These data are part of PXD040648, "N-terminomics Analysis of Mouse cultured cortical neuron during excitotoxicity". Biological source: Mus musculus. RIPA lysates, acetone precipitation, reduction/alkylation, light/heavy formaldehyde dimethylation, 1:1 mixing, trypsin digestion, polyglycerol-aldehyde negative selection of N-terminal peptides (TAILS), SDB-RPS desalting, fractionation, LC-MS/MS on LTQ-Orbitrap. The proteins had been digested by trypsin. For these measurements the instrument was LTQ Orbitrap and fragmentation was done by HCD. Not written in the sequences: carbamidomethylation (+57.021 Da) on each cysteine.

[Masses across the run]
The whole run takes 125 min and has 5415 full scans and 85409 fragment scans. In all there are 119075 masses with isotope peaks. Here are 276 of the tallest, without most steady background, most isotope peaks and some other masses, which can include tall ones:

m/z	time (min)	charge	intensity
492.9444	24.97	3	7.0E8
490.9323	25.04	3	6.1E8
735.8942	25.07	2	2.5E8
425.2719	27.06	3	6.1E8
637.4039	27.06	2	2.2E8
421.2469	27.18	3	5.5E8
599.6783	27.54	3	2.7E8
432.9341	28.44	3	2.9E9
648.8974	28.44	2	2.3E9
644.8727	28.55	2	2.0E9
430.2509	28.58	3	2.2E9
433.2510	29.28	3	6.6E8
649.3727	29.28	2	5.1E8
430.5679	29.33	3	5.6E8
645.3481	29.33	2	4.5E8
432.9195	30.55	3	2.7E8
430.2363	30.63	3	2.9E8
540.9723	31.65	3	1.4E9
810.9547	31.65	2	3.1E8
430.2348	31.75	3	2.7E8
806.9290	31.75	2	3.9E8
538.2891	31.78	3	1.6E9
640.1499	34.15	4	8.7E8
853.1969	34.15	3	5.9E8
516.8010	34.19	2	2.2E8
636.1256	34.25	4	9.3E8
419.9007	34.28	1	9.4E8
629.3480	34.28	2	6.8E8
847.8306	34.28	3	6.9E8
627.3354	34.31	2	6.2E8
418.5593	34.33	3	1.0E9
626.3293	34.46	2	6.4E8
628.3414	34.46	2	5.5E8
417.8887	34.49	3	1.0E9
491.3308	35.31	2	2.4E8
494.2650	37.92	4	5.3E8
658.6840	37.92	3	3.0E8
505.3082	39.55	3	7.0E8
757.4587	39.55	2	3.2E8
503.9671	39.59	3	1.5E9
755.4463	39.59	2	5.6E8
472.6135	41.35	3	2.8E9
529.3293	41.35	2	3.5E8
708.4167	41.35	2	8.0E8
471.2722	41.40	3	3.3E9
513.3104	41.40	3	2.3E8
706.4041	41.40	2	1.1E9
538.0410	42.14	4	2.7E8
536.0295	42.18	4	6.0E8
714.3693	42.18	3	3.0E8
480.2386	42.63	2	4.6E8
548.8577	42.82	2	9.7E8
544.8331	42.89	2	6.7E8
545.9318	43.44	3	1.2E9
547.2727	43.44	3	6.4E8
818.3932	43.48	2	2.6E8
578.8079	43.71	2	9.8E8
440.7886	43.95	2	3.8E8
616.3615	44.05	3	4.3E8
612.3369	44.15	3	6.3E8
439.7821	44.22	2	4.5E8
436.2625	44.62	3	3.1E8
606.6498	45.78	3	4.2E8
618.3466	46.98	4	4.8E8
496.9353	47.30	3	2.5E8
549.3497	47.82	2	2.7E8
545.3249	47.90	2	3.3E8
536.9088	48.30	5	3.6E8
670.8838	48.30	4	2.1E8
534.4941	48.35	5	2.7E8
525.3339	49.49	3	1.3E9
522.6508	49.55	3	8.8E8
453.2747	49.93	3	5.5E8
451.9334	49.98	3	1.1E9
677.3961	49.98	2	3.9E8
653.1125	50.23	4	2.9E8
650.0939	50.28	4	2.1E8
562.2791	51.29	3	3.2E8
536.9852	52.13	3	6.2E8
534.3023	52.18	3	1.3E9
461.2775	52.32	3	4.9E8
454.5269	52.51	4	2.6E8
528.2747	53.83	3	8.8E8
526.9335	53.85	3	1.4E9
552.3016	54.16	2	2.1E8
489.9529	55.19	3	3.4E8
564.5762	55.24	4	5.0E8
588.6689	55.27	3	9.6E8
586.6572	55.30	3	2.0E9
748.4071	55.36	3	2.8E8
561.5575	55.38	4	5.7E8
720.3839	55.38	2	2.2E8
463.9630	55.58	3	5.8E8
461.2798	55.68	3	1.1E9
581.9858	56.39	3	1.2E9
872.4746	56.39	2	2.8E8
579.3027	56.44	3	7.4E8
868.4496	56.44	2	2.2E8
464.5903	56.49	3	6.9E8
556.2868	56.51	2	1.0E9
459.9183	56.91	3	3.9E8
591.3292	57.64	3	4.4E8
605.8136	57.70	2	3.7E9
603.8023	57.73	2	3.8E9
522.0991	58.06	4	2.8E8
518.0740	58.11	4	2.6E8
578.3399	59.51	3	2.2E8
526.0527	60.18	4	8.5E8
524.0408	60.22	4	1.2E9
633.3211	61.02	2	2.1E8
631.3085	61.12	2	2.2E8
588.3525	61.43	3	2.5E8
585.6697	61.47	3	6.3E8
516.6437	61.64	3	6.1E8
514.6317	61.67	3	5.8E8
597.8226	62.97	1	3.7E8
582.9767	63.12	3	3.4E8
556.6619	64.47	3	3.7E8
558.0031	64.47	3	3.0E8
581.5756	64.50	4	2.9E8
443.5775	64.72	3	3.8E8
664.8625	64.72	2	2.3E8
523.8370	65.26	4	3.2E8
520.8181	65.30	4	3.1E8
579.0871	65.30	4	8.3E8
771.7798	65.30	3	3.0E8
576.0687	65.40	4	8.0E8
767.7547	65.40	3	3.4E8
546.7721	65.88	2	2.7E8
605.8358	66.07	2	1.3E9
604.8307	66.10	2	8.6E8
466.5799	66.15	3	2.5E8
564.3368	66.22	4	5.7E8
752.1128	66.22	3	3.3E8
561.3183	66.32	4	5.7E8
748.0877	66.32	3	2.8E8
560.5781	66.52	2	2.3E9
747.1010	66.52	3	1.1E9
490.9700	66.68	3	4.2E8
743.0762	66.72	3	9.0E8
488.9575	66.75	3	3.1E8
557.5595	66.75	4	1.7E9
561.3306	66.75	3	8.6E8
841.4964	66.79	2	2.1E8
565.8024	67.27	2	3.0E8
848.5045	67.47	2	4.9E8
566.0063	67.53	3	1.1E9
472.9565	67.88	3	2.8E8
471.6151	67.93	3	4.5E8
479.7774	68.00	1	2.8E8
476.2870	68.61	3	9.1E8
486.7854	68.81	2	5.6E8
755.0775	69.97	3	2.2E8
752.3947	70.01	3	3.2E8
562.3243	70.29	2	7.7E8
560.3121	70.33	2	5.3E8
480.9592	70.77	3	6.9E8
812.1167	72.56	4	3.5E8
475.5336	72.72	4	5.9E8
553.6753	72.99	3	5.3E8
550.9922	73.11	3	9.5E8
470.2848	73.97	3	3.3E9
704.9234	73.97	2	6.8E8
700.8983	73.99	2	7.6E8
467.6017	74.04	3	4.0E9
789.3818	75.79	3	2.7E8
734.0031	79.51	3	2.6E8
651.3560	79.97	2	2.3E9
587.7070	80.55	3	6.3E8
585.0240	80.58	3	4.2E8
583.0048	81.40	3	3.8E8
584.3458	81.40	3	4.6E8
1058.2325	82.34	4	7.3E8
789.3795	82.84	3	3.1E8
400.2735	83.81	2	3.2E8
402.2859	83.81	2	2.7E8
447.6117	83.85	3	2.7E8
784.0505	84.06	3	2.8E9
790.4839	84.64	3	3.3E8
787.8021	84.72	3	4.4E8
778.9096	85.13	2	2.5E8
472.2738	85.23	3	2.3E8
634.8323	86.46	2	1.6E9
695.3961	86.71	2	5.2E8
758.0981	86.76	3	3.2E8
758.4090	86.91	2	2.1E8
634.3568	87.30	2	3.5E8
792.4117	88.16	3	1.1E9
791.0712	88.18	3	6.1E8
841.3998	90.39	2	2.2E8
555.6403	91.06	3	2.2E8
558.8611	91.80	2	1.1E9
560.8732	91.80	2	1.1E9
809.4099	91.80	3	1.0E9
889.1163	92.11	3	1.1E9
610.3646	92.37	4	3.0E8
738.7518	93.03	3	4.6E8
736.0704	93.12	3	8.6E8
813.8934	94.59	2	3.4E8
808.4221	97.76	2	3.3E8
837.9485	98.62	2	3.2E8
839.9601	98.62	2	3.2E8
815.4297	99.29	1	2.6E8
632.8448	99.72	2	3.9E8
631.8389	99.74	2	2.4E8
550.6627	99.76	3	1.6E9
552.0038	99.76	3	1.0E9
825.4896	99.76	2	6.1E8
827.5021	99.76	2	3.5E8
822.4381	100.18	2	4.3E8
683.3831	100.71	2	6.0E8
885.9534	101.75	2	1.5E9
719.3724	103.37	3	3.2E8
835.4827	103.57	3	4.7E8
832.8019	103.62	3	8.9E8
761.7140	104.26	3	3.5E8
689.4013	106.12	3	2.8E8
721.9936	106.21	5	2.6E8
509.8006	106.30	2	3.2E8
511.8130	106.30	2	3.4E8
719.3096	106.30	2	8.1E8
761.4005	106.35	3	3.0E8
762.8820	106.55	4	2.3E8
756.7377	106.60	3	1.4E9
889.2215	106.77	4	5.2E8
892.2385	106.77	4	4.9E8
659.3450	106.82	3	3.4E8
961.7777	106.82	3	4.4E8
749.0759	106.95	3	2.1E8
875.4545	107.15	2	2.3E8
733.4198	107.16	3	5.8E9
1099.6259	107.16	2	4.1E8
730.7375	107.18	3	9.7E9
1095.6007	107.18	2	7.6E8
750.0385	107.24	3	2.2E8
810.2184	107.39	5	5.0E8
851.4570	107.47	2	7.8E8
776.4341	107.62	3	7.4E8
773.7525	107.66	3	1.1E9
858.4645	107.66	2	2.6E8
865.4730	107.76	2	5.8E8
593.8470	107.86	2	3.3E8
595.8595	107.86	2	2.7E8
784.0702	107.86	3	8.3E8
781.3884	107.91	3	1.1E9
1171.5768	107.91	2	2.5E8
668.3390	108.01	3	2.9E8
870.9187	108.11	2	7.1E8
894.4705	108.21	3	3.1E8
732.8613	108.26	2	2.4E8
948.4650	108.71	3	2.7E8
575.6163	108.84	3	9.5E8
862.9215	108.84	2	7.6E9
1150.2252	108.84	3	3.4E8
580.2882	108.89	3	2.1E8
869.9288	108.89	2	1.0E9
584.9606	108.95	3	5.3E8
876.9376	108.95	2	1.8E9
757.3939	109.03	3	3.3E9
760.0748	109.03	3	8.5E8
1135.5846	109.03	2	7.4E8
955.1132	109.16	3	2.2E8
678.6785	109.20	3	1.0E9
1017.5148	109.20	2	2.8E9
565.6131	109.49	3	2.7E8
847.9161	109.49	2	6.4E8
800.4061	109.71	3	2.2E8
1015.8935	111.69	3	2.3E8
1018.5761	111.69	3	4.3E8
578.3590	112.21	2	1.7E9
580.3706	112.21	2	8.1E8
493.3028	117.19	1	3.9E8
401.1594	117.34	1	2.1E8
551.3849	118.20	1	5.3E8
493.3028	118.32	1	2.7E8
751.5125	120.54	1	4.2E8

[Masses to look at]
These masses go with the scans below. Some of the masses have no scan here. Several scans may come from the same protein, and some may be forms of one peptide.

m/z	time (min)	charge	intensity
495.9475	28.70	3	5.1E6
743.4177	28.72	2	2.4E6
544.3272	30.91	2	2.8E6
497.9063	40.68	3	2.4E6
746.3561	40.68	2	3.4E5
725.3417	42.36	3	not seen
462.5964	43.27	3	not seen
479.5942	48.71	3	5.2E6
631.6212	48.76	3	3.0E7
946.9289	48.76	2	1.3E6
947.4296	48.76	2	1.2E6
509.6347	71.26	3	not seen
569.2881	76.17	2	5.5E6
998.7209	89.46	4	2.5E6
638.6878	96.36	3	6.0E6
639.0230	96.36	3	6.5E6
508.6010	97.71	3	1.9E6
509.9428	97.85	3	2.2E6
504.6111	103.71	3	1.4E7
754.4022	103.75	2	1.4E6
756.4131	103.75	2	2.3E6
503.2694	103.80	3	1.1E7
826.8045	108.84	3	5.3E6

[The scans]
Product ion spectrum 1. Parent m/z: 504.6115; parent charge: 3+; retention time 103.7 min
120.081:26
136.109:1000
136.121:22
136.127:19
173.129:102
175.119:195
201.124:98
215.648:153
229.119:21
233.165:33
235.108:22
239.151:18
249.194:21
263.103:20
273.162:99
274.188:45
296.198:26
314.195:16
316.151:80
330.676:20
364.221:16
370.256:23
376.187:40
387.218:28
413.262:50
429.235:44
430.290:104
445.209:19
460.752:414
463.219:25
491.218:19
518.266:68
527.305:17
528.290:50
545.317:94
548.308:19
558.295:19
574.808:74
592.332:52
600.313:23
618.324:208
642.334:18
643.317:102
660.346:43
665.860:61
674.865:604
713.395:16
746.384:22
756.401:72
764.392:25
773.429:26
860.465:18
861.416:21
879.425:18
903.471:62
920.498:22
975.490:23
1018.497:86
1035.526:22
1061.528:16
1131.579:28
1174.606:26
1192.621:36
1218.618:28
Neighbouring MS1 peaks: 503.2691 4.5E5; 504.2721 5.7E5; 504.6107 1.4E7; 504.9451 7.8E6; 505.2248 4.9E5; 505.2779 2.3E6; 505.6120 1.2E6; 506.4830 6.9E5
Peaks accounted for:
- imm(F), 120.081
- a1+, 136.109
- internal-LS-CO, 173.129
- y1+, 175.119
- internal-LS, 201.124
- y3++, 215.648
- internal-LD, 229.119
- internal-DF-CO, 235.108
- a2+, 249.194
- internal-DF, 263.103
- y4++, 273.162
- y2-NH3+, 314.195
- internal-SLD, 316.151
- y5++, 330.676
- b3+, 364.221
- internal-LDF, 376.187
- y6++, 387.218
- y3-NH3+, 413.262
- internal-LSLD, 429.235
- y3+, 430.290
- y7++, 460.752
- internal-SLDF, 463.219
- internal-DFLD, 491.218
- y8++, 518.266
- y4-H2O+, 527.305
- y4-NH3+, 528.290
- y4+, 545.317
- y9++, 574.808
- b5+, 592.332
- y10++, 618.324
- y5-H2O+, 642.334
- y5-NH3+, 643.317
- y5+, 660.346
- y11-H2O++, 665.860
- y11++, 674.865
- y6-NH3+, 756.401
- y6+, 773.429
- y7-NH3+, 903.471
- y7+, 920.498
- y8-NH3+, 1018.497
- y8+, 1035.526
- y9-NH3+, 1131.579
- y10-NH3+, 1218.618
Likeliest peptide: (me2+4)-MLSLDFLDDVRR
Confidence: 90%
Lower-ranked matches: n/a

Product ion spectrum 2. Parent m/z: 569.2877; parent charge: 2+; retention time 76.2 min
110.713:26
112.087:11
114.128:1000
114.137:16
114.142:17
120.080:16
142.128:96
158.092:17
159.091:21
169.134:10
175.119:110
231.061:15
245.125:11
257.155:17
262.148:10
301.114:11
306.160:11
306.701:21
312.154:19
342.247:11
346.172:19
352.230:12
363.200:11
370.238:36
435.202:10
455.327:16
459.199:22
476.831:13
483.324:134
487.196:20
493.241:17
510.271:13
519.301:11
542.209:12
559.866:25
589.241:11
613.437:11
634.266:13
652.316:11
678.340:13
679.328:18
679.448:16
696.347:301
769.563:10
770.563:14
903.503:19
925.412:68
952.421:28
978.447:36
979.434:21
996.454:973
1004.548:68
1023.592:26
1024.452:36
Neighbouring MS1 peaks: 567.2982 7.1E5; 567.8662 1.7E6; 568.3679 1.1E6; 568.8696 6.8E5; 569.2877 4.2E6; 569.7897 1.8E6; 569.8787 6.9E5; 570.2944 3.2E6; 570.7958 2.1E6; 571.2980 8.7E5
Peaks accounted for:
- imm(R-NH3), 112.087
- a1+, 114.128
- imm(F), 120.080
- y1-NH3+, 158.092
- imm(W), 159.091
- y1+, 175.119
- y2-NH3+, 245.125
- y2+, 262.148
- internal-AGGD, 301.114
- y3-NH3+, 346.172
- y3+, 363.200
- internal-WFT, 435.202
- y4-NH3+, 493.241
- y4+, 510.271
- y5-H2O+, 678.340
- y5-NH3+, 679.328
- y5+, 696.347
- y8+, 925.412
- y9-H2O+, 978.447
- y9-NH3+, 979.434
- y9+, 996.454
Likeliest peptide: (me2)-LAGGDWFTSR
Confidence: 90%
Lower-ranked matches: n/a

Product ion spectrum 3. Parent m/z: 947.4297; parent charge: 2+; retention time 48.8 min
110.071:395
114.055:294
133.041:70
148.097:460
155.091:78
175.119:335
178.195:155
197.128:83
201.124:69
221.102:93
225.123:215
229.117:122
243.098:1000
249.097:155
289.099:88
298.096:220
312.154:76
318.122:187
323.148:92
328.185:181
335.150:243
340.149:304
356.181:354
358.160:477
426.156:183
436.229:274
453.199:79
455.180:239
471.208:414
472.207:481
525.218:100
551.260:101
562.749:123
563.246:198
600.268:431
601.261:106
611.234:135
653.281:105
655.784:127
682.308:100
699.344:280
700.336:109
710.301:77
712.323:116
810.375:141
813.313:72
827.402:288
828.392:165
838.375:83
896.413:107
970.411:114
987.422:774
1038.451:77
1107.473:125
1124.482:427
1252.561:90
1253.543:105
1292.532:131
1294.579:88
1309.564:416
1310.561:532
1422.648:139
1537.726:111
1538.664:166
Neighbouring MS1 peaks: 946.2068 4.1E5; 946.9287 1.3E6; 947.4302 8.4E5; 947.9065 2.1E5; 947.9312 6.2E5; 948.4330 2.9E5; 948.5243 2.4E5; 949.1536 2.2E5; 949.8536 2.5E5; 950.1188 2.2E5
Peaks accounted for:
- imm(H), 110.071
- y1+, 175.119
- internal-LD-CO, 201.124
- internal-LD, 229.117
- internal-CQ, 289.099
- internal-HC, 298.096
- y2-NH3+, 318.122
- internal-GQH, 323.148
- y2+, 335.150
- internal-ELD-H2O, 340.149
- internal-ELD, 358.160
- internal-QHC, 426.156
- internal-IGQH, 436.229
- y3-NH3+, 455.180
- b4+, 472.207
- b9-H2O++, 525.218
- y8++, 562.749
- y4+, 600.268
- y5-NH3+, 682.308
- y5+, 699.344
- y6-NH3+, 810.375
- y6+, 827.402
- y7-NH3+, 970.411
- y7+, 987.422
- y8-NH3+, 1107.473
- y8+, 1124.482
- y9+, 1252.561
- y10-NH3+, 1292.532
- b11+, 1294.579
- y10+, 1309.564
- y10+ iso1, 1310.561
- b12+, 1422.648
Likeliest peptide: (carb)-AELDIGQHCQVQHCR
Confidence: 80%
Lower-ranked matches: n/a

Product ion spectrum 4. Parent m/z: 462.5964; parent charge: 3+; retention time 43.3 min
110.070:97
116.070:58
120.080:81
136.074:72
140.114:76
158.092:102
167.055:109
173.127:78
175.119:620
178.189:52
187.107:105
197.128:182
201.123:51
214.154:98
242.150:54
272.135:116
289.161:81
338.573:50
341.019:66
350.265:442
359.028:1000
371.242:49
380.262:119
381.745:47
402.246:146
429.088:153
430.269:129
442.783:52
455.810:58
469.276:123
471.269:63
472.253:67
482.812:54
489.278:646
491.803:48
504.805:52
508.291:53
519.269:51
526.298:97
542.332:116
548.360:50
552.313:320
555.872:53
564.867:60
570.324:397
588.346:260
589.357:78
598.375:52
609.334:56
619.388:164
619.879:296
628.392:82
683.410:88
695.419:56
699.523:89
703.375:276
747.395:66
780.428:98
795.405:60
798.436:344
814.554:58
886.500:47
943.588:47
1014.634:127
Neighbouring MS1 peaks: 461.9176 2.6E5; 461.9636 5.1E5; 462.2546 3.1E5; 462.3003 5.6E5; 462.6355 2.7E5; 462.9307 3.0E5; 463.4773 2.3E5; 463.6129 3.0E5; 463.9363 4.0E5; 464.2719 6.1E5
Peaks accounted for:
- y1-NH3+, 158.092
- internal-SL-CO, 173.127
- y1+, 175.119
- internal-VS, 187.107
- internal-SL, 201.123
- y2-NH3+, 272.135
- y2+, 289.161
- y3+, 402.246
- b5+, 469.276
- y4-H2O+, 471.269
- y4-NH3+, 472.253
- y4+, 489.278
- a6+, 542.332
- b6-H2O+, 552.313
- b6+, 570.324
- y5+, 588.346
- b7+, 683.410
- y6+, 703.375
- b8-H2O+, 780.428
- b8+, 798.436
Likeliest peptide: K(me2)PASGTLDVSLNR
Confidence: 80%
Lower-ranked matches: n/a

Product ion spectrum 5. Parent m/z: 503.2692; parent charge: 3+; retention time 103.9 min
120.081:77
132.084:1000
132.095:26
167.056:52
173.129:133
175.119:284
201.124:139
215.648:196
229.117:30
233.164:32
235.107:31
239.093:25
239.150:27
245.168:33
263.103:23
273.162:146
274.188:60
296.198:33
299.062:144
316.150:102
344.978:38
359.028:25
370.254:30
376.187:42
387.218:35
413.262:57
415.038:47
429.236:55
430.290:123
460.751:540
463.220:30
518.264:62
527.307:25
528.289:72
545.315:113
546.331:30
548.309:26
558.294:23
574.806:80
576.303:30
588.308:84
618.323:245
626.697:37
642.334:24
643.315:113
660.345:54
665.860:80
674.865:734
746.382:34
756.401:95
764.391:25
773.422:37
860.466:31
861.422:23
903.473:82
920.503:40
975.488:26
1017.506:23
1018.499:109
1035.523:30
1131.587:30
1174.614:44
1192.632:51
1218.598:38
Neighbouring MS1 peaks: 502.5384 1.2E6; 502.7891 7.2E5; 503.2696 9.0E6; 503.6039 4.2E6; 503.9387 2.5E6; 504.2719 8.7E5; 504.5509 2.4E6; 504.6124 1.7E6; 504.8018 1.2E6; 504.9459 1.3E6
Relative to scan 1, the neutral mass is about 4.03 Da lighter. The peaks in common include scan 1's y6++, y7+, y7++, y8+, y8++, y9++, y10++ and y11++. Shifted by that mass: that scan's b5+ to 588.308.
Peaks accounted for:
- imm(F), 120.081
- a1+, 132.084
- internal-LS-CO, 173.129
- y1+, 175.119
- internal-LS, 201.124
- y3++, 215.648
- internal-LD, 229.117
- internal-DF-CO, 235.107
- a2+, 245.168
- internal-DF, 263.103
- b2+, 273.162
- internal-SLD, 316.150
- internal-LDF, 376.187
- y6++, 387.218
- y3-NH3+, 413.262
- internal-LSLD, 429.236
- y3+, 430.290
- y7++, 460.751
- internal-SLDF, 463.220
- y8++, 518.264
- y4-H2O+, 527.307
- y4-NH3+, 528.289
- y4+, 545.315
- y9++, 574.806
- b5+, 588.308
- y10++, 618.323
- y5-H2O+, 642.334
- y5-NH3+, 643.315
- y5+, 660.345
- y11-H2O++, 665.860
- y11++, 674.865
- y6-NH3+, 756.401
- y6+, 773.422
- y7-NH3+, 903.473
- y7+, 920.503
- y8-H2O+, 1017.506
- y8-NH3+, 1018.499
- y8+, 1035.523
- y9-NH3+, 1131.587
Likeliest peptide: (me2)-MLSLDFLDDVRR
Confidence: 90%
Lower-ranked matches: n/a

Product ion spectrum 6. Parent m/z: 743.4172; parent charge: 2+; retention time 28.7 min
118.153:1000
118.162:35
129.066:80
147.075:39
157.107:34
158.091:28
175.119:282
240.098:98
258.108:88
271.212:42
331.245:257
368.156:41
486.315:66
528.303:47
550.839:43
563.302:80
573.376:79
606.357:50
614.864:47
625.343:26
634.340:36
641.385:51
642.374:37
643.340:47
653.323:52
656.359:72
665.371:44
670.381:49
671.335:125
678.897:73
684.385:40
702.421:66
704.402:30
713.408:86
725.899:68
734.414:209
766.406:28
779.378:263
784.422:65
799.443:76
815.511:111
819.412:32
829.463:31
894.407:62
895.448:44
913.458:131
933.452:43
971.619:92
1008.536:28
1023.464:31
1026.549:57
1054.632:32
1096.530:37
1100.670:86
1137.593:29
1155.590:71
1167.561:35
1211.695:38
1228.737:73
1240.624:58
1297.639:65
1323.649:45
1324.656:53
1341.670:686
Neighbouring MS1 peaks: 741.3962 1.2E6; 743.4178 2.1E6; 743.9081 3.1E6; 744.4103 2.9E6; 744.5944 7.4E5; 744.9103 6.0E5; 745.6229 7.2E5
Peaks accounted for:
- y1-H2O+, 157.107
- y1-NH3+, 158.091
- y1+, 175.119
- b2-H2O+, 240.098
- b2+, 258.108
- y2+, 331.245
- b3-H2O+, 368.156
- y7++, 486.315
- internal-EK(me2)LE, 528.303
- y8++, 550.839
- y4+, 573.376
- y9-NH3++, 606.357
- y9++, 614.864
- a5+, 643.340
- b5-H2O+, 653.323
- b10++, 656.359
- y10-NH3++, 670.381
- b5+, 671.335
- y10++, 678.897
- y5+, 702.421
- parent-H2O++, 734.414
- b6-H2O+, 766.406
- b6+, 784.422
- y6+, 815.511
- b7-H2O+, 895.448
- b7+, 913.458
- y7+, 971.619
- b8-H2O+, 1008.536
- b8+, 1026.549
- y8+, 1100.670
- b9-H2O+, 1137.593
- b9+, 1155.590
- y9-NH3+, 1211.695
- y9+, 1228.737
Likeliest peptide: EQQEK(me2)LEIEK(me2)R
Confidence: 90%
Lower-ranked matches: n/a

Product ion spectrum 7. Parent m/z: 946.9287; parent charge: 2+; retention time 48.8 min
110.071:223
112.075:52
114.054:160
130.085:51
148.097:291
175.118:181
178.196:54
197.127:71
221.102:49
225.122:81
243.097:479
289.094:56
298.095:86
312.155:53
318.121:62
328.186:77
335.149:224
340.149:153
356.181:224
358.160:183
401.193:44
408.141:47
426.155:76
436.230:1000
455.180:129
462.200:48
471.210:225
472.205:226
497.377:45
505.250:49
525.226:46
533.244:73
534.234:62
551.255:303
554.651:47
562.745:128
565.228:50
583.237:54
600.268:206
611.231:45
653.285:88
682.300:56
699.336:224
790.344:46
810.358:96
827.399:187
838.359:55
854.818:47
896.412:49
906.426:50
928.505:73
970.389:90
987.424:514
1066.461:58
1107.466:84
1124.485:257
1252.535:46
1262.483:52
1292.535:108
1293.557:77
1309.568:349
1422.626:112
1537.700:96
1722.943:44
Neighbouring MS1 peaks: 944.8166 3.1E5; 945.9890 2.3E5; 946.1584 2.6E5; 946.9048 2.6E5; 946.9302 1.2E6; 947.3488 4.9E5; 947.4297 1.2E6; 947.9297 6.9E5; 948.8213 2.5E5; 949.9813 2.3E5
Peaks accounted for:
- imm(H), 110.071
- b1+, 114.054
- y1+, 175.118
- b2+, 243.097
- internal-CQ, 289.094
- internal-HC, 298.095
- y2-NH3+, 318.121
- a3+, 328.186
- y2+, 335.149
- internal-ELD-H2O, 340.149
- b3+, 356.181
- internal-ELD, 358.160
- internal-QHC, 426.155
- internal-IGQH, 436.230
- y3-NH3+, 455.180
- b4+, 471.210
- y3+, 472.205
- b9-NH3++, 525.226
- y8++, 562.745
- y4-NH3+, 583.237
- y4+, 600.268
- y5-NH3+, 682.300
- y5+, 699.336
- y6-NH3+, 810.358
- y6+, 827.399
- b8+, 906.426
- y7-NH3+, 970.389
- y7+, 987.424
- b9+, 1066.461
- y8-NH3+, 1107.466
- y8+, 1124.485
- y9+, 1252.535
- y10-NH3+, 1292.535
- y10+, 1309.568
- y11+, 1422.626
Likeliest peptide: (ac)-AELDIGQHCQVQHCR
Confidence: 99%
Lower-ranked matches: n/a

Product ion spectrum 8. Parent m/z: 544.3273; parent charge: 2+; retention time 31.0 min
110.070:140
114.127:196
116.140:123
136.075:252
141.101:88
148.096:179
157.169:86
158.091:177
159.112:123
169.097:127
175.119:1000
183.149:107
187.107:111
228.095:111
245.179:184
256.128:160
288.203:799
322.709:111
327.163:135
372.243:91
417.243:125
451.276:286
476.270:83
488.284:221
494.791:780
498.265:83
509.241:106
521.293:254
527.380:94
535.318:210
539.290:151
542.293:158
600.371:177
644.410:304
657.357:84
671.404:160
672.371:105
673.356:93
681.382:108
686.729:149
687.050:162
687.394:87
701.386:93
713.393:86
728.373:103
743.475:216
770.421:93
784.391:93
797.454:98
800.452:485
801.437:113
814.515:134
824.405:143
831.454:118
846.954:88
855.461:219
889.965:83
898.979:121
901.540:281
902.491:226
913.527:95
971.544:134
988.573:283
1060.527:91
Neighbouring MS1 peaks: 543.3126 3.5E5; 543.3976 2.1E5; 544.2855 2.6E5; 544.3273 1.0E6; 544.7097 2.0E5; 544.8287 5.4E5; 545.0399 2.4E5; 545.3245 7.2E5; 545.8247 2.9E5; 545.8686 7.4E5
Peaks accounted for:
- y1-NH3+, 158.091
- a2+, 159.112
- b2-H2O+, 169.097
- y1+, 175.119
- b2+, 187.107
- b3-H2O+, 256.128
- y2+, 288.203
- y5++, 322.709
- b4-H2O+, 327.163
- y6++, 372.243
- y3+, 417.243
- y8++, 451.276
- y4+, 488.284
- y9++, 494.791
- parent-H2O++, 535.318
- b6+, 600.371
- y5+, 644.410
- b7+, 671.404
- y6+, 743.475
- b8+, 800.452
- y7+, 814.515
- y8+, 901.540
- b9+, 913.527
- y9-NH3+, 971.544
- y9+, 988.573
Likeliest peptide: VSSAVK(me2)AELR
Confidence: 90%
Lower-ranked matches: n/a

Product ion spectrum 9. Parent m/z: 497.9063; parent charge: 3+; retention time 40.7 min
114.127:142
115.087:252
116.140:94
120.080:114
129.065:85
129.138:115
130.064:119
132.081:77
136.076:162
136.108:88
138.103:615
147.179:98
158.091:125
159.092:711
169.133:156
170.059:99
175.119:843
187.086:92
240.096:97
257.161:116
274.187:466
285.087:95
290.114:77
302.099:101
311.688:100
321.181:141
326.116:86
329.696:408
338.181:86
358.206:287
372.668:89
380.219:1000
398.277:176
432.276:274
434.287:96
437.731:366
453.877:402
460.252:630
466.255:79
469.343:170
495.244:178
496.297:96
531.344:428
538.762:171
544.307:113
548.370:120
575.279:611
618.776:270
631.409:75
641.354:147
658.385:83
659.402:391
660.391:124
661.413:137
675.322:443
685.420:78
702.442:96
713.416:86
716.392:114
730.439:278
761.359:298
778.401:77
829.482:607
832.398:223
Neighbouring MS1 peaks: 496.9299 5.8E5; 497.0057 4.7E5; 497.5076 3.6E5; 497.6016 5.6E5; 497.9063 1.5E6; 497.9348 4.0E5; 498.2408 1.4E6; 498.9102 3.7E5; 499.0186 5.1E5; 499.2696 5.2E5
Peaks accounted for:
- a1+, 115.087
- y1-NH3+, 158.091
- y1+, 175.119
- y5-NH3++, 321.181
- y5++, 329.696
- y6++, 380.219
- y7++, 437.731
- y8++, 495.244
- y9++, 538.762
- y4-NH3+, 544.307
- y10++, 618.776
- y5-NH3+, 641.354
- y5+, 658.385
- y11++, 675.322
Likeliest peptide: (me2)-NLCSDDTPMVRR
Confidence: 90%
Lower-ranked matches: n/a

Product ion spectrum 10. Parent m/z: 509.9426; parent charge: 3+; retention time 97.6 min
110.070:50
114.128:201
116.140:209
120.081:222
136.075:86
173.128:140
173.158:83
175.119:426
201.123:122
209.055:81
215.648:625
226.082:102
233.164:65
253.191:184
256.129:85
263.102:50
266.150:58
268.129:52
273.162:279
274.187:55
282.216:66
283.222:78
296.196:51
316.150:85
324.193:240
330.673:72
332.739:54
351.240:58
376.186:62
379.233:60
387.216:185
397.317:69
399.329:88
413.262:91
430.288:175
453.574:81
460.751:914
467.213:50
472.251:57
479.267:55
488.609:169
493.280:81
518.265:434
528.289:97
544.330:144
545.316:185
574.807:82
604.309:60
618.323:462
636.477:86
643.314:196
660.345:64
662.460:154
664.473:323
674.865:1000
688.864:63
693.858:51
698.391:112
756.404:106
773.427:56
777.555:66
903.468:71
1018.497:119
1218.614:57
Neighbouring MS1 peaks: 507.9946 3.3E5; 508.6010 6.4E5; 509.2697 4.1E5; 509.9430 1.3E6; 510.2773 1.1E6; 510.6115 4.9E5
Against scan 1, this peptide measures about 15.99 Da heavier. Recurring here: scan 1's y5++, y6+, y6++, y7++, y8++, y9++, y10++ and y11++.
Peaks accounted for:
- imm(F), 120.081
- internal-LS-CO, 173.128
- y1+, 175.119
- internal-LS, 201.123
- y3++, 215.648
- internal-DF, 263.102
- y4++, 273.162
- internal-SLD, 316.150
- y5++, 330.673
- internal-LDF, 376.186
- y6++, 387.216
- y3-NH3+, 413.262
- y3+, 430.288
- y7++, 460.751
- parent-CH4SO+++, 488.609
- y8++, 518.265
- y4-NH3+, 528.289
- b5-CH4SO+, 544.330
- y4+, 545.316
- y9++, 574.807
- y10++, 618.323
- y5-NH3+, 643.314
- y5+, 660.345
- y11++, 674.865
- y6-NH3+, 756.404
- y6+, 773.427
- y7-NH3+, 903.468
- y8-NH3+, 1018.497
- y10-NH3+, 1218.614
Likeliest peptide: (me2+4)-M(ox)LSLDFLDDVRR
Confidence: 90%
Lower-ranked matches: n/a

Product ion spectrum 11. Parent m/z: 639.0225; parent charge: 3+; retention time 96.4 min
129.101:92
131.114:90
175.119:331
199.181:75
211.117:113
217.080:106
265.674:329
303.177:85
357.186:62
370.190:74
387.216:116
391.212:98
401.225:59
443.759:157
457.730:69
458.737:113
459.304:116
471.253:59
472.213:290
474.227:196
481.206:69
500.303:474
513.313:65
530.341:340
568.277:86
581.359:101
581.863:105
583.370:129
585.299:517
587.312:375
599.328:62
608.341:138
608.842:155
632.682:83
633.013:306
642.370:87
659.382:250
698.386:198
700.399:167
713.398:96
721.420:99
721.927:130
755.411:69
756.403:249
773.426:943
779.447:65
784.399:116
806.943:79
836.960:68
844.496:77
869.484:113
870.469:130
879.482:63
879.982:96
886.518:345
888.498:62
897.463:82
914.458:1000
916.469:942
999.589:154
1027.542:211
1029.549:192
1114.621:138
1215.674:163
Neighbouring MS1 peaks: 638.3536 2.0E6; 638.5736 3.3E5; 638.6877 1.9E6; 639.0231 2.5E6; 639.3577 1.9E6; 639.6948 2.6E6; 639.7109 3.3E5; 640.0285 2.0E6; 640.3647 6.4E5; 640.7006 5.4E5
Peaks accounted for:
- y1+, 175.119
- y2+, 303.177
- y6++, 387.216
- y7++, 443.759
- internal-VEKN, 471.253
- y8++, 500.303
- parent-NH3+++, 632.682
- parent-NH3+++ iso1, 633.013
- y6-H2O+, 755.411
- y6-NH3+, 756.403
- y6+, 773.426
- y7-NH3+, 869.484
- y7+, 886.518
- b9+, 914.458
- y8+, 999.589
- b10+, 1027.542
Likeliest peptide: SSNIQVGDLILVEKNQR selected as M+2
Confidence: 70%
Lower-ranked matches: n/a

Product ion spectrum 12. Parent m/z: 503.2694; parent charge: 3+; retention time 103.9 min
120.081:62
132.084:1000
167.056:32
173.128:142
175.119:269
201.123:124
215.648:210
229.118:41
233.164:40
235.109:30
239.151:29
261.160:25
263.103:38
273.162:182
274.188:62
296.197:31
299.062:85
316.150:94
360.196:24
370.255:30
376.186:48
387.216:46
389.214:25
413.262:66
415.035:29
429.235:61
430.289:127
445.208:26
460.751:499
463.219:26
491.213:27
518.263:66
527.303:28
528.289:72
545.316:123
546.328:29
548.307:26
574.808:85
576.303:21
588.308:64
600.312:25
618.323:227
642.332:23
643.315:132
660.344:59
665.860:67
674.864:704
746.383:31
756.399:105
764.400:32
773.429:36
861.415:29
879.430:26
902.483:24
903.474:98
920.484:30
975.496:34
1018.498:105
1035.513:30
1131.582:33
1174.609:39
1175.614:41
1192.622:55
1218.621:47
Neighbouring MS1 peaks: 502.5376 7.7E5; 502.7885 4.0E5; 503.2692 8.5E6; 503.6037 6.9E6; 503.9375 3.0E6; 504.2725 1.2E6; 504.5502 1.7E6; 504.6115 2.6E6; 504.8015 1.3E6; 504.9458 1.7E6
The same precursor as scan 5 and at about the same time. Recurring here: that scan's y6+, y6++, y7++, y8+, y8++, y9++, y10++ and y11++.
Peaks accounted for:
- imm(F), 120.081
- a1+, 132.084
- internal-LS-CO, 173.128
- y1+, 175.119
- internal-LS, 201.123
- y3++, 215.648
- internal-LD, 229.118
- internal-FL-CO, 233.164
- internal-DF-CO, 235.109
- internal-FL, 261.160
- internal-DF, 263.103
- b2+, 273.162
- internal-SLD, 316.150
- b3+, 360.196
- internal-LDF, 376.186
- y6++, 387.216
- y3-NH3+, 413.262
- internal-LSLD, 429.235
- y3+, 430.289
- y7++, 460.751
- internal-SLDF, 463.219
- internal-DFLD, 491.213
- y8++, 518.263
- y4-H2O+, 527.303
- y4-NH3+, 528.289
- y4+, 545.316
- y9++, 574.808
- b5+, 588.308
- y10++, 618.323
- y5-H2O+, 642.332
- y5-NH3+, 643.315
- y5+, 660.344
- y11-H2O++, 665.860
- y11++, 674.864
- y6-NH3+, 756.399
- y6+, 773.429
- y7-H2O+, 902.483
- y7-NH3+, 903.474
- y8-NH3+, 1018.498
- y8+, 1035.513
- y9-NH3+, 1131.582
- y10-NH3+, 1218.621
Likeliest peptide: (me2)-MLSLDFLDDVRR
Confidence: 90%
Lower-ranked matches: n/a

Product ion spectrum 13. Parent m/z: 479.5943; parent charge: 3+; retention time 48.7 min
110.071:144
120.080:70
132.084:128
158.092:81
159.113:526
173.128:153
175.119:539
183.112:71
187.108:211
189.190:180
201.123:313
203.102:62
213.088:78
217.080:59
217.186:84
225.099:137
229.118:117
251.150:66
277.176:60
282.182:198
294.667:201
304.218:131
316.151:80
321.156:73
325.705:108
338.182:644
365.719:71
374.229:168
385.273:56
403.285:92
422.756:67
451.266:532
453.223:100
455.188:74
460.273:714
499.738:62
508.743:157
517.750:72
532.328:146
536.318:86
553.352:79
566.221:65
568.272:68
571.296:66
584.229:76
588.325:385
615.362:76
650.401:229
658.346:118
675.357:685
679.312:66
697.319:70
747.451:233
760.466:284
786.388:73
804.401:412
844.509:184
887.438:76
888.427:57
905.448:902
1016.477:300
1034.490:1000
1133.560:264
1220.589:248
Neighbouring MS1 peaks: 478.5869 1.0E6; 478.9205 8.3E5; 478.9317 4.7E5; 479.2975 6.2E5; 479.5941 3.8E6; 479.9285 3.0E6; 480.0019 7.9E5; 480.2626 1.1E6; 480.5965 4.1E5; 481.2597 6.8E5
Peaks accounted for:
- imm(H), 110.071
- y1-NH3+, 158.092
- internal-SV-CO, 159.113
- internal-LS-CO, 173.128
- y1+, 175.119
- internal-LS-H2O, 183.112
- internal-SV, 187.108
- a2+, 189.190
- internal-LS, 201.123
- internal-ES, 217.080
- b2+, 217.186
- internal-SH, 225.099
- internal-VE, 229.118
- internal-HI, 251.150
- y4++, 294.667
- b3+, 304.218
- internal-SVE, 316.151
- y2-NH3+, 321.156
- y2+, 338.182
- b4-H2O+, 385.273
- b4+, 403.285
- y3+, 451.266
- y7++, 453.223
- internal-TESH, 455.188
- y8-H2O++, 508.743
- y8++, 517.750
- b5+, 532.328
- y4-NH3+, 571.296
- y4+, 588.325
- b6-H2O+, 615.362
- y5+, 675.357
- y6-H2O+, 786.388
- y6+, 804.401
- y7-H2O+, 887.438
- y7-NH3+, 888.427
- y7+, 905.448
- y8-H2O+, 1016.477
- y8+, 1034.490
- y9+, 1133.560
- y10+, 1220.589
Likeliest peptide: (me2+4)-ALSVETESHIYR
Confidence: 90%
Lower-ranked matches: n/a

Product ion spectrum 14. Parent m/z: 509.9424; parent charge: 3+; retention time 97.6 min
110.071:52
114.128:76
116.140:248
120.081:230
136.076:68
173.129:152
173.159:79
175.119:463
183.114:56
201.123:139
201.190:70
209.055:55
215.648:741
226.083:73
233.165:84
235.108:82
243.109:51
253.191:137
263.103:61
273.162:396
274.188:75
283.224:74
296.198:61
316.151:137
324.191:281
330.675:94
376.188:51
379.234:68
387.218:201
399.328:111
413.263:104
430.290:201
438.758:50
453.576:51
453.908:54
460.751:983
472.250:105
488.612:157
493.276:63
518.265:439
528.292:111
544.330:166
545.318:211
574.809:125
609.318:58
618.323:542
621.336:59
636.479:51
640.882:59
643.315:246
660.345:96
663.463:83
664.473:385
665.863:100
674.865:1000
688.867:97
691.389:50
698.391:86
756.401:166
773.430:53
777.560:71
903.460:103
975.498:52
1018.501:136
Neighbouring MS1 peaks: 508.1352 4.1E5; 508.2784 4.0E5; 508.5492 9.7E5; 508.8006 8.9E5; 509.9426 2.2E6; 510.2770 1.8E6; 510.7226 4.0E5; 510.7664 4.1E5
Same precursor as scan 10 and at about the same time. The peaks in common include that scan's y5++, y6+, y6++, y7++, y8++, y9++, y10++ and y11++.
Peaks accounted for:
- imm(F), 120.081
- internal-LS-CO, 173.129
- y1+, 175.119
- internal-LS-H2O, 183.114
- internal-LS, 201.123
- y3++, 215.648
- internal-DF-CO, 235.108
- internal-DF, 263.103
- y4++, 273.162
- internal-SLD, 316.151
- y5++, 330.675
- internal-LDF, 376.188
- y6++, 387.218
- y3-NH3+, 413.263
- y3+, 430.290
- y7++, 460.751
- parent-CH4SO+++, 488.612
- y8++, 518.265
- y4-NH3+, 528.292
- b5-CH4SO+, 544.330
- y4+, 545.318
- y9++, 574.809
- y10-H2O++, 609.318
- y10++, 618.323
- y5-NH3+, 643.315
- y5+, 660.345
- y11-H2O++, 665.863
- y11++, 674.865
- y6-NH3+, 756.401
- y6+, 773.430
- y8-NH3+, 1018.501
Likeliest peptide: (me2+4)-M(ox)LSLDFLDDVRR
Confidence: 90%
Lower-ranked matches: n/a

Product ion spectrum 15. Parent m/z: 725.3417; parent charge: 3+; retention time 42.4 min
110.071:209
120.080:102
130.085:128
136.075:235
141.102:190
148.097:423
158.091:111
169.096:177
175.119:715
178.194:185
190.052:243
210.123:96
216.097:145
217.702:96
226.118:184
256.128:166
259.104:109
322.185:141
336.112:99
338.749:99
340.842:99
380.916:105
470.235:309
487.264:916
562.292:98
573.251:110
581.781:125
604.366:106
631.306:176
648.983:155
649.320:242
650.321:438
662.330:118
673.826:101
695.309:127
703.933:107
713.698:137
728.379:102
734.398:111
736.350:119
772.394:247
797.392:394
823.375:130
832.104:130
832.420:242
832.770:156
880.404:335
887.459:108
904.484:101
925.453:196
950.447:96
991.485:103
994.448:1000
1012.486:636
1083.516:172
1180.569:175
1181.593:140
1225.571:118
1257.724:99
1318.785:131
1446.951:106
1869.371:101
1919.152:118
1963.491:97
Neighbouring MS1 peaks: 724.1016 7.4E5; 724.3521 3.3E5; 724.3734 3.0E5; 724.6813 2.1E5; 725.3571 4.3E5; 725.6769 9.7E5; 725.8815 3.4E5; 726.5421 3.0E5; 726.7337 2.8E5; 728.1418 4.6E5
Peaks accounted for:
- imm(F), 120.080
- imm(Y), 136.075
- internal-PA-CO, 141.102
- y1-NH3+, 158.091
- internal-PA, 169.096
- y1+, 175.119
- internal-SQ, 216.097
- internal-PQ, 226.118
- internal-PAS, 256.128
- internal-SGN, 259.104
- y4-NH3+, 470.235
- y4+, 487.264
- b6+, 562.292
- b13-NH3++, 573.251
- b13++, 581.781
- b7-H2O+, 631.306
- b7+, 649.320
- y5+, 650.321
- b8+, 736.350
- y6+, 797.392
- b9+, 823.375
- b10+, 880.404
- y7+, 925.453
- b11+, 994.448
- y8+, 1012.486
- y9+, 1083.516
- y10+, 1180.569
Likeliest peptide: K(me2)SGSSSSSSGNPASQFYPQSR
Confidence: 80%
Lower-ranked matches: n/a

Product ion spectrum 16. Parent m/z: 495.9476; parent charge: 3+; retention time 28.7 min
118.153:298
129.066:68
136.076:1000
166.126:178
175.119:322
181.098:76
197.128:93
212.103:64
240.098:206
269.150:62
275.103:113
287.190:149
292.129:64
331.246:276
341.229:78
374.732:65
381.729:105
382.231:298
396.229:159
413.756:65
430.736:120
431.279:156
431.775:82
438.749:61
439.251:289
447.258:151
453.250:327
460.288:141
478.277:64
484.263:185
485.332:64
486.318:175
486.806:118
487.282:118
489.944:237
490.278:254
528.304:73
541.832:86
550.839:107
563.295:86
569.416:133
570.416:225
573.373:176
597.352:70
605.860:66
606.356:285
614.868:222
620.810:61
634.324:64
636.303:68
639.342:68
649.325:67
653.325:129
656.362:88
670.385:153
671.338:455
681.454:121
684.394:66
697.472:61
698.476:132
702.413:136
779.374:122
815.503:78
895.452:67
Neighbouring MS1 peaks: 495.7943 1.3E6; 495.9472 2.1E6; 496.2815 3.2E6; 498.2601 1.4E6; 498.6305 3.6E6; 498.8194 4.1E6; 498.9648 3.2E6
The same neutral mass as scan 6, at another charge and at about the same time. Recurring here: scan 6's y1+, y2+, y4+, y5+, y6+, y7++, y8++ and y9++.
Peaks accounted for:
- y2++, 166.126
- y1+, 175.119
- b2-H2O+, 240.098
- y4++, 287.190
- y2+, 331.246
- y3+, 460.288
- y7++, 486.318
- parent-H2O+++, 489.944
- parent-H2O+++ iso1, 490.278
- internal-EK(me2)LE, 528.304
- y8-H2O++, 541.832
- y8++, 550.839
- y4+, 573.373
- y9-H2O++, 605.860
- y9-NH3++, 606.356
- y9++, 614.868
- b5-H2O+, 653.325
- b10++, 656.362
- y10-NH3++, 670.385
- b5+, 671.338
- y5+, 702.413
- y6+, 815.503
- b7-H2O+, 895.452
Likeliest peptide: EQQEK(me2)LEIEK(me2)R
Confidence: 90%
Lower-ranked matches: n/a

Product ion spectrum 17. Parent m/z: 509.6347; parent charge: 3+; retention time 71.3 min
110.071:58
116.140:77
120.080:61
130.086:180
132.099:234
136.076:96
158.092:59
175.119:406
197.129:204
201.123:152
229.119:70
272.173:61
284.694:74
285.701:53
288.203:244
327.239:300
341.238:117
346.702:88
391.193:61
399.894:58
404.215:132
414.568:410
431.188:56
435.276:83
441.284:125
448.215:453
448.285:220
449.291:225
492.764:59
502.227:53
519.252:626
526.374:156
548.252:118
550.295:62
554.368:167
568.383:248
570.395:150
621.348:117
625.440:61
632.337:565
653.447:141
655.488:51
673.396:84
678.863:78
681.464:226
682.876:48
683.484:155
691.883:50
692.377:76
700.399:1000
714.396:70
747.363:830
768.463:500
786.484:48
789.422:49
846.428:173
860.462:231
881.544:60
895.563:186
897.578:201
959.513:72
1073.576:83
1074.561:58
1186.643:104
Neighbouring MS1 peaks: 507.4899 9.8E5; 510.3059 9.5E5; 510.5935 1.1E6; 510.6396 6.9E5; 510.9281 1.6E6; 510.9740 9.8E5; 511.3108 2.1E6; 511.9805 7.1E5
Peaks accounted for:
- y1-NH3+, 158.092
- y1+, 175.119
- internal-DL-CO, 201.123
- internal-DL, 229.119
- b5++, 284.694
- internal-GK(me2)L, 327.239
- b6++, 341.238
- y3+, 391.193
- y4-NH3+, 431.188
- internal-GK(me2)LN, 441.284
- y4+, 448.215
- b8++, 448.285
- y5-NH3+, 502.227
- y5+, 519.252
- b5+, 568.383
- y6+, 632.337
- b6+, 681.464
- y13-NH3++, 691.883
- y13++, 700.399
- y7+, 747.363
- y8+, 846.428
- b8+, 895.563
- y9+, 959.513
- y11+, 1186.643
Likeliest peptide: (me2)-VGK(me2)LNLVDLAGSER
Confidence: 90%
Lower-ranked matches: n/a

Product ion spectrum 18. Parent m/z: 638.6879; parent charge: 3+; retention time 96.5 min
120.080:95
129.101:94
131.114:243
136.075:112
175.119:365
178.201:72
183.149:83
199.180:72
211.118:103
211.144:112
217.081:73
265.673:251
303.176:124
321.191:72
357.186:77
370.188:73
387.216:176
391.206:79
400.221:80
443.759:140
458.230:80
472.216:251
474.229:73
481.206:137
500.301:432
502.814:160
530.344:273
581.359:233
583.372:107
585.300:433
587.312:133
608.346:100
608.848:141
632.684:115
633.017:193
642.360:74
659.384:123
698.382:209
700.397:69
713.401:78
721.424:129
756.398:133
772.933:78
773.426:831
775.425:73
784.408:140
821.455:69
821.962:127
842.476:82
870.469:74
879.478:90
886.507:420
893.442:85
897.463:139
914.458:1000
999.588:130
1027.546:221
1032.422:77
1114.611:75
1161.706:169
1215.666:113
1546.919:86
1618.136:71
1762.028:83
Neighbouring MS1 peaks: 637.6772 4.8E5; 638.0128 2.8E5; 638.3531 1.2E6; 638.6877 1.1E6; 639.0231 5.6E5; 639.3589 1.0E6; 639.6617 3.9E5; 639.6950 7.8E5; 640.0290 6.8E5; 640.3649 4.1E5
Peaks accounted for:
- y1+, 175.119
- y2+, 303.176
- y6++, 387.216
- y7++, 443.759
- y8++, 500.301
- parent-NH3+++, 632.684
- parent-NH3+++ iso1, 633.017
- y6-NH3+, 756.398
- y6+, 773.426
- y7+, 886.507
- b9+, 914.458
- y8+, 999.588
- b10+, 1027.546
Likeliest peptide: SSNIQVGDLILVEKNQR selected as M+1
Confidence: 75%
Lower-ranked matches: n/a

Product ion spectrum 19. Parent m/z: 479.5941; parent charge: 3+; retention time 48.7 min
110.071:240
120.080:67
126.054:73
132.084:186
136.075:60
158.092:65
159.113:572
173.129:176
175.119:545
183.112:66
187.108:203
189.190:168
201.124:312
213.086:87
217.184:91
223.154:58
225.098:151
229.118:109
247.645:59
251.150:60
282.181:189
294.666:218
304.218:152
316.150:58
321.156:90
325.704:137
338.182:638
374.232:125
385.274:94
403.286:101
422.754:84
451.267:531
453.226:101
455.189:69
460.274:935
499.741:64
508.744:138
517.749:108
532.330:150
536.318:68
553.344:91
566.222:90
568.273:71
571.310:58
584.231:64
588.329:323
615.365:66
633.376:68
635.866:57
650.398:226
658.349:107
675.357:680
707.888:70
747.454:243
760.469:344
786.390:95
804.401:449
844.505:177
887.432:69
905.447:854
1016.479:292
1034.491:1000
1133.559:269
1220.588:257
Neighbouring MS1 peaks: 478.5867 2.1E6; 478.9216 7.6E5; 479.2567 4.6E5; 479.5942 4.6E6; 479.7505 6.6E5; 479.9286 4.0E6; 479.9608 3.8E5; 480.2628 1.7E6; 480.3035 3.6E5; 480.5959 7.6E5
The same precursor as scan 13 and at about the same time. The peaks in common include scan 13's y5+, y6+, y7+, y7++, y8+, y8++, y9+ and y10+.
Peaks accounted for:
- imm(H), 110.071
- imm(Y), 136.075
- y1-NH3+, 158.092
- internal-SV-CO, 159.113
- internal-LS-CO, 173.129
- y1+, 175.119
- internal-LS-H2O, 183.112
- internal-SV, 187.108
- a2+, 189.190
- internal-LS, 201.124
- b2+, 217.184
- internal-HI-CO, 223.154
- internal-SH, 225.098
- internal-VE, 229.118
- internal-HI, 251.150
- y4++, 294.666
- b3+, 304.218
- internal-SVE, 316.150
- y2-NH3+, 321.156
- y2+, 338.182
- b4-H2O+, 385.274
- b4+, 403.286
- y3+, 451.267
- y7++, 453.226
- internal-TESH, 455.189
- y8-H2O++, 508.744
- y8++, 517.749
- b5+, 532.330
- y4+, 588.329
- b6-H2O+, 615.365
- b6+, 633.376
- y5+, 675.357
- y6-H2O+, 786.390
- y6+, 804.401
- y7-H2O+, 887.432
- y7+, 905.447
- y8-H2O+, 1016.479
- y8+, 1034.491
- y9+, 1133.559
- y10+, 1220.588
Likeliest peptide: (me2+4)-ALSVETESHIYR
Confidence: 90%
Lower-ranked matches: n/a

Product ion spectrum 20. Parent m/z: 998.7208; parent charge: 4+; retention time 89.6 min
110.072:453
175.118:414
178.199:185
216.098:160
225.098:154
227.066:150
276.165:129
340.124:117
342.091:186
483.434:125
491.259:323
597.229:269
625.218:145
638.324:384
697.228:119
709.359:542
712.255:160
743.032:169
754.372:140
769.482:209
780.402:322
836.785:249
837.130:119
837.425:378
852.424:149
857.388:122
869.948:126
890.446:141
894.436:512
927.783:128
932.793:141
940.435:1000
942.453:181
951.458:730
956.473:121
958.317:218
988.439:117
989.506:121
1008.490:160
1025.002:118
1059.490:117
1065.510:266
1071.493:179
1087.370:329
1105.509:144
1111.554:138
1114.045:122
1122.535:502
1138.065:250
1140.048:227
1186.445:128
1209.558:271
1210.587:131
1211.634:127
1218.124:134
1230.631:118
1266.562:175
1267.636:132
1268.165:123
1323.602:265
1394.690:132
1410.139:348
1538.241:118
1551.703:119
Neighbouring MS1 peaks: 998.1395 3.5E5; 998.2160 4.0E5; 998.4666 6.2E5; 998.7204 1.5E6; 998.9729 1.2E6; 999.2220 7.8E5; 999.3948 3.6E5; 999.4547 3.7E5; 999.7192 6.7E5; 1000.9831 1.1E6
Peaks accounted for:
- imm(H), 110.072
- y1+, 175.118
- internal-SQ, 216.098
- internal-HS, 225.098
- y2+, 276.165
- internal-DHS, 340.124
- y4+, 491.259
- y5+, 638.324
- y6+, 709.359
- y7+, 780.402
- y8+, 837.425
- b23+++, 852.424
- b24+++, 890.446
- y9+, 894.436
- y21++, 940.435
- y10+, 951.458
- y11+, 1065.510
- b32+++, 1071.493
- y12-NH3+, 1105.509
- y12+, 1122.535
- y13+, 1209.558
- y14+, 1266.562
- y15+, 1323.602
- y17+, 1551.703
Likeliest peptide: (me2)-SDQDHSM(ox)DEVTAVVK(me2)IEK(me2)DVGGNNGGSGNGGGAAFSQTR
Confidence: 40%
Lower-ranked matches: n/a

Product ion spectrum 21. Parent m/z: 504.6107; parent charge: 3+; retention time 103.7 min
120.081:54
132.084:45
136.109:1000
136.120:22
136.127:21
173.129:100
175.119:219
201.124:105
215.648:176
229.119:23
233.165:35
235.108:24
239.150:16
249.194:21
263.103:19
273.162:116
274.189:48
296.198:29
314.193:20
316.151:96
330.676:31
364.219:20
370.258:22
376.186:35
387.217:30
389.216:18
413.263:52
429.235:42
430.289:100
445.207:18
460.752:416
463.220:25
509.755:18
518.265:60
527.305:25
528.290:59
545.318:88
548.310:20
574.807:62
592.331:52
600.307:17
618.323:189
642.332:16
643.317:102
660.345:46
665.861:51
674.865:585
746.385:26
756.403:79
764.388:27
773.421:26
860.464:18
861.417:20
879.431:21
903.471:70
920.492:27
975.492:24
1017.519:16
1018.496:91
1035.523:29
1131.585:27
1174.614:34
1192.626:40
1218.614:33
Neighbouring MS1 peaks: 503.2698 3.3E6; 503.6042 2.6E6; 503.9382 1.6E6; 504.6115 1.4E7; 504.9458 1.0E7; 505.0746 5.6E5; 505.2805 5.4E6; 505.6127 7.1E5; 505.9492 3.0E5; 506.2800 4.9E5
Same precursor as scan 1 and at about the same time. The peaks in common include scan 1's y6++, y7+, y7++, y8+, y8++, y9++, y10++ and y11++.
Peaks accounted for:
- imm(F), 120.081
- a1+, 136.109
- internal-LS-CO, 173.129
- y1+, 175.119
- internal-LS, 201.124
- y3++, 215.648
- internal-LD, 229.119
- internal-DF-CO, 235.108
- a2+, 249.194
- internal-DF, 263.103
- y4++, 273.162
- y2-NH3+, 314.193
- internal-SLD, 316.151
- y5++, 330.676
- b3+, 364.219
- internal-LDF, 376.186
- y6++, 387.217
- y3-NH3+, 413.263
- internal-LSLD, 429.235
- y3+, 430.289
- y7++, 460.752
- internal-SLDF, 463.220
- y8-NH3++, 509.755
- y8++, 518.265
- y4-H2O+, 527.305
- y4-NH3+, 528.290
- y4+, 545.318
- y9++, 574.807
- b5+, 592.331
- y10++, 618.323
- y5-H2O+, 642.332
- y5-NH3+, 643.317
- y5+, 660.345
- y11-H2O++, 665.861
- y11++, 674.865
- y6-NH3+, 756.403
- y6+, 773.421
- y7-NH3+, 903.471
- y7+, 920.492
- y8-H2O+, 1017.519
- y8-NH3+, 1018.496
- y8+, 1035.523
- y9-NH3+, 1131.585
- y10-NH3+, 1218.614
Likeliest peptide: (me2+4)-MLSLDFLDDVRR
Confidence: 90%
Lower-ranked matches: n/a

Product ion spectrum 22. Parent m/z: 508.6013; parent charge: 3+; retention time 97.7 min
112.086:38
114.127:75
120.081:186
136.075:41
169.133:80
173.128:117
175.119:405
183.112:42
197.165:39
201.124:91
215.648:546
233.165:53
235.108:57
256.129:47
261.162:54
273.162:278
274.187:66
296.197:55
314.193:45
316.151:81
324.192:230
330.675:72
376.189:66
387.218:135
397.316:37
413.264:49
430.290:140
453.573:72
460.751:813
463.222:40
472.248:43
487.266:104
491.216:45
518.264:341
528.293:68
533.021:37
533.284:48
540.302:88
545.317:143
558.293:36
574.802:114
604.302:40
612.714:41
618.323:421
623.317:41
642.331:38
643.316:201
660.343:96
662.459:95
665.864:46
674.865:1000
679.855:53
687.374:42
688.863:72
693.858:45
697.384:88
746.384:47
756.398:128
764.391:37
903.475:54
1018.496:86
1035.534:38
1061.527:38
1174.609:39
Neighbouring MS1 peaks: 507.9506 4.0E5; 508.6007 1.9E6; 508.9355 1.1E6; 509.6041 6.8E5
Relative to scan 12, this peptide measures about 16.00 Da heavier. The peaks in common include that scan's y4+, y5+, y6++, y7++, y8++, y9++, y10++ and y11++. Moved by the same mass: scan 12's b3+ to 376.189, b5+ to 604.302.
Peaks accounted for:
- imm(R-NH3), 112.086
- imm(F), 120.081
- internal-LS-CO, 173.128
- y1+, 175.119
- internal-LS-H2O, 183.112
- internal-LS, 201.124
- y3++, 215.648
- a2+, 261.162
- y4++, 273.162
- y2-NH3+, 314.193
- internal-SLD, 316.151
- y5++, 330.675
- b3+, 376.189
- y6++, 387.218
- y3-NH3+, 413.264
- y3+, 430.290
- y7++, 460.751
- internal-SLDF, 463.222
- parent-CH4SO+++, 487.266
- internal-DFLD, 491.216
- y8++, 518.264
- y4-NH3+, 528.293
- b5-CH4SO+, 540.302
- y4+, 545.317
- y9++, 574.802
- b5+, 604.302
- y10++, 618.323
- y5-H2O+, 642.331
- y5-NH3+, 643.316
- y5+, 660.343
- y11-H2O++, 665.864
- y11++, 674.865
- b6-CH4SO+, 687.374
- y6-NH3+, 756.398
- y7-NH3+, 903.475
- y8-NH3+, 1018.496
Likeliest peptide: (me2)-M(ox)LSLDFLDDVRR
Confidence: 90%
Lower-ranked matches: n/a

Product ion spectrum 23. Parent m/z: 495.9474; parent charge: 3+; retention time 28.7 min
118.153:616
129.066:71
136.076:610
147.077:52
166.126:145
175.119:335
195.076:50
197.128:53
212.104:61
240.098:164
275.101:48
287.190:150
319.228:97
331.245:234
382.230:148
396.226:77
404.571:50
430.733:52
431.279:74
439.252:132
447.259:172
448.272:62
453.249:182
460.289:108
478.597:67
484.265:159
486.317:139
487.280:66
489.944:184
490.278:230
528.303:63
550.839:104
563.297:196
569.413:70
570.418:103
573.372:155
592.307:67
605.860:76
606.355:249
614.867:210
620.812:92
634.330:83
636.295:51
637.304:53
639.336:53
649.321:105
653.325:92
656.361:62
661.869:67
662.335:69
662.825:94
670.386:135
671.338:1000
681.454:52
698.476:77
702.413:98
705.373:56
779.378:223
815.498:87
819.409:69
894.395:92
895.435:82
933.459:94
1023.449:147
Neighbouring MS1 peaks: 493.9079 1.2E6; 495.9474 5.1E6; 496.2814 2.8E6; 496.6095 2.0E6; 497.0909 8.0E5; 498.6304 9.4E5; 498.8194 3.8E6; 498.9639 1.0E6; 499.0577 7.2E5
Same neutral mass as scan 6, in a different charge state and at about the same time. Shared peaks include that scan's y1+, y2+, y4+, y5+, y6+, y7++, y8++ and y9++.
Peaks accounted for:
- y2++, 166.126
- y1+, 175.119
- b2-H2O+, 240.098
- y4++, 287.190
- y2+, 331.245
- y3+, 460.289
- y7++, 486.317
- parent-H2O+++, 489.944
- parent-H2O+++ iso1, 490.278
- internal-EK(me2)LE, 528.303
- y8++, 550.839
- y4+, 573.372
- y9-H2O++, 605.860
- y9-NH3++, 606.355
- y9++, 614.867
- b5-H2O+, 653.325
- b10++, 656.361
- y10-NH3++, 670.386
- b5+, 671.338
- y5+, 702.413
- y6+, 815.498
Likeliest peptide: EQQEK(me2)LEIEK(me2)R
Confidence: 90%
Lower-ranked matches: n/a

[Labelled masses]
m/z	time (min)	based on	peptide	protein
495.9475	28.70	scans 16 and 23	EQQEK(me2)LEIEK(me2)R	Kif3b
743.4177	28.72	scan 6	EQQEK(me2)LEIEK(me2)R	Kif3b
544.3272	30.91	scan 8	VSSAVK(me2)AELR	Ppp2r1a
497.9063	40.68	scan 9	(me2)-NLCSDDTPMVRR	Ppp2r1a
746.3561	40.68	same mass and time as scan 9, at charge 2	(me2)-NLCSDDTPMVRR	Ppp2r1a
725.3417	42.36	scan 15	K(me2)SGSSSSSSGNPASQFYPQSR (uncertain)	Kif3b, if the peptide is right
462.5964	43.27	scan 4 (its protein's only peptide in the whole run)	K(me2)PASGTLDVSLNR (uncertain)	Cops8, if the peptide is right (rests on one peptide)
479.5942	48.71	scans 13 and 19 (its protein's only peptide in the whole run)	(me2+4)-ALSVETESHIYR	Cyb561d2 (rests on one peptide)
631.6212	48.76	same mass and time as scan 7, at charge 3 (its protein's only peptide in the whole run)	(ac)-AELDIGQHCQVQHCR	Zfand1 (rests on one peptide)
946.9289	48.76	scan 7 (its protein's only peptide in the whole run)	(ac)-AELDIGQHCQVQHCR	Zfand1 (rests on one peptide)
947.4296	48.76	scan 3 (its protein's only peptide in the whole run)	(carb)-AELDIGQHCQVQHCR (uncertain)	Zfand1, if the peptide is right (rests on one peptide)
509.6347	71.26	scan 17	(me2)-VGK(me2)LNLVDLAGSER	Kif3b (or a close relative)
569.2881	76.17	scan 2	(me2)-LAGGDWFTSR	Ppp2r1a
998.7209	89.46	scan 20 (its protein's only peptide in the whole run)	(me2)-SDQDHSM(ox)DEVTAVVK(me2)IEK(me2)DVGGNNGGSGNGGGAAFSQTR (only a guess)	Sp1, if the peptide is right (rests on one peptide)
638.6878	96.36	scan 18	SSNIQVGDLILVEKNQR selected as M+1 (uncertain)	Atp9a, if the peptide is right
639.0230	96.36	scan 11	SSNIQVGDLILVEKNQR selected as M+2 (uncertain)	Atp9a, if the peptide is right
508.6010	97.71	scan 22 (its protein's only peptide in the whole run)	(me2)-M(ox)LSLDFLDDVRR	Sec11a (rests on one peptide)
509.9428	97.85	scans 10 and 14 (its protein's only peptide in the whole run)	(me2+4)-M(ox)LSLDFLDDVRR	Sec11a (rests on one peptide)
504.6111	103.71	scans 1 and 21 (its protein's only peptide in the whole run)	(me2+4)-MLSLDFLDDVRR	Sec11a (rests on one peptide)
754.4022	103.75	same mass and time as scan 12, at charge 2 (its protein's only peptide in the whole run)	(me2)-MLSLDFLDDVRR	Sec11a (rests on one peptide)
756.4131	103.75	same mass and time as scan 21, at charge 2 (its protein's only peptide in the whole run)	(me2+4)-MLSLDFLDDVRR	Sec11a (rests on one peptide)
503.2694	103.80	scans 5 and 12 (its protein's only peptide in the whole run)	(me2)-MLSLDFLDDVRR	Sec11a (rests on one peptide)
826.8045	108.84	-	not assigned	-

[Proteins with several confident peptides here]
- Scans 2, 8 and 9: 3 peptides of Serine/threonine-protein phosphatase 2A 65 kDa regulatory subunit A alpha isoform (Ppp2r1a, Q76MZ3). These scans cover residues 135-144, 158-167 and 172-183 of its 589 residues.
- Scans 6, 16, 17 and 23: 2 peptides of Kinesin-like protein KIF3B (Kif3b, Q61771). These scans cover residues 238-251 and 416-426 of its 747 residues. 1 of the peptides could also come from a close relative. Scan 15 may belong here too.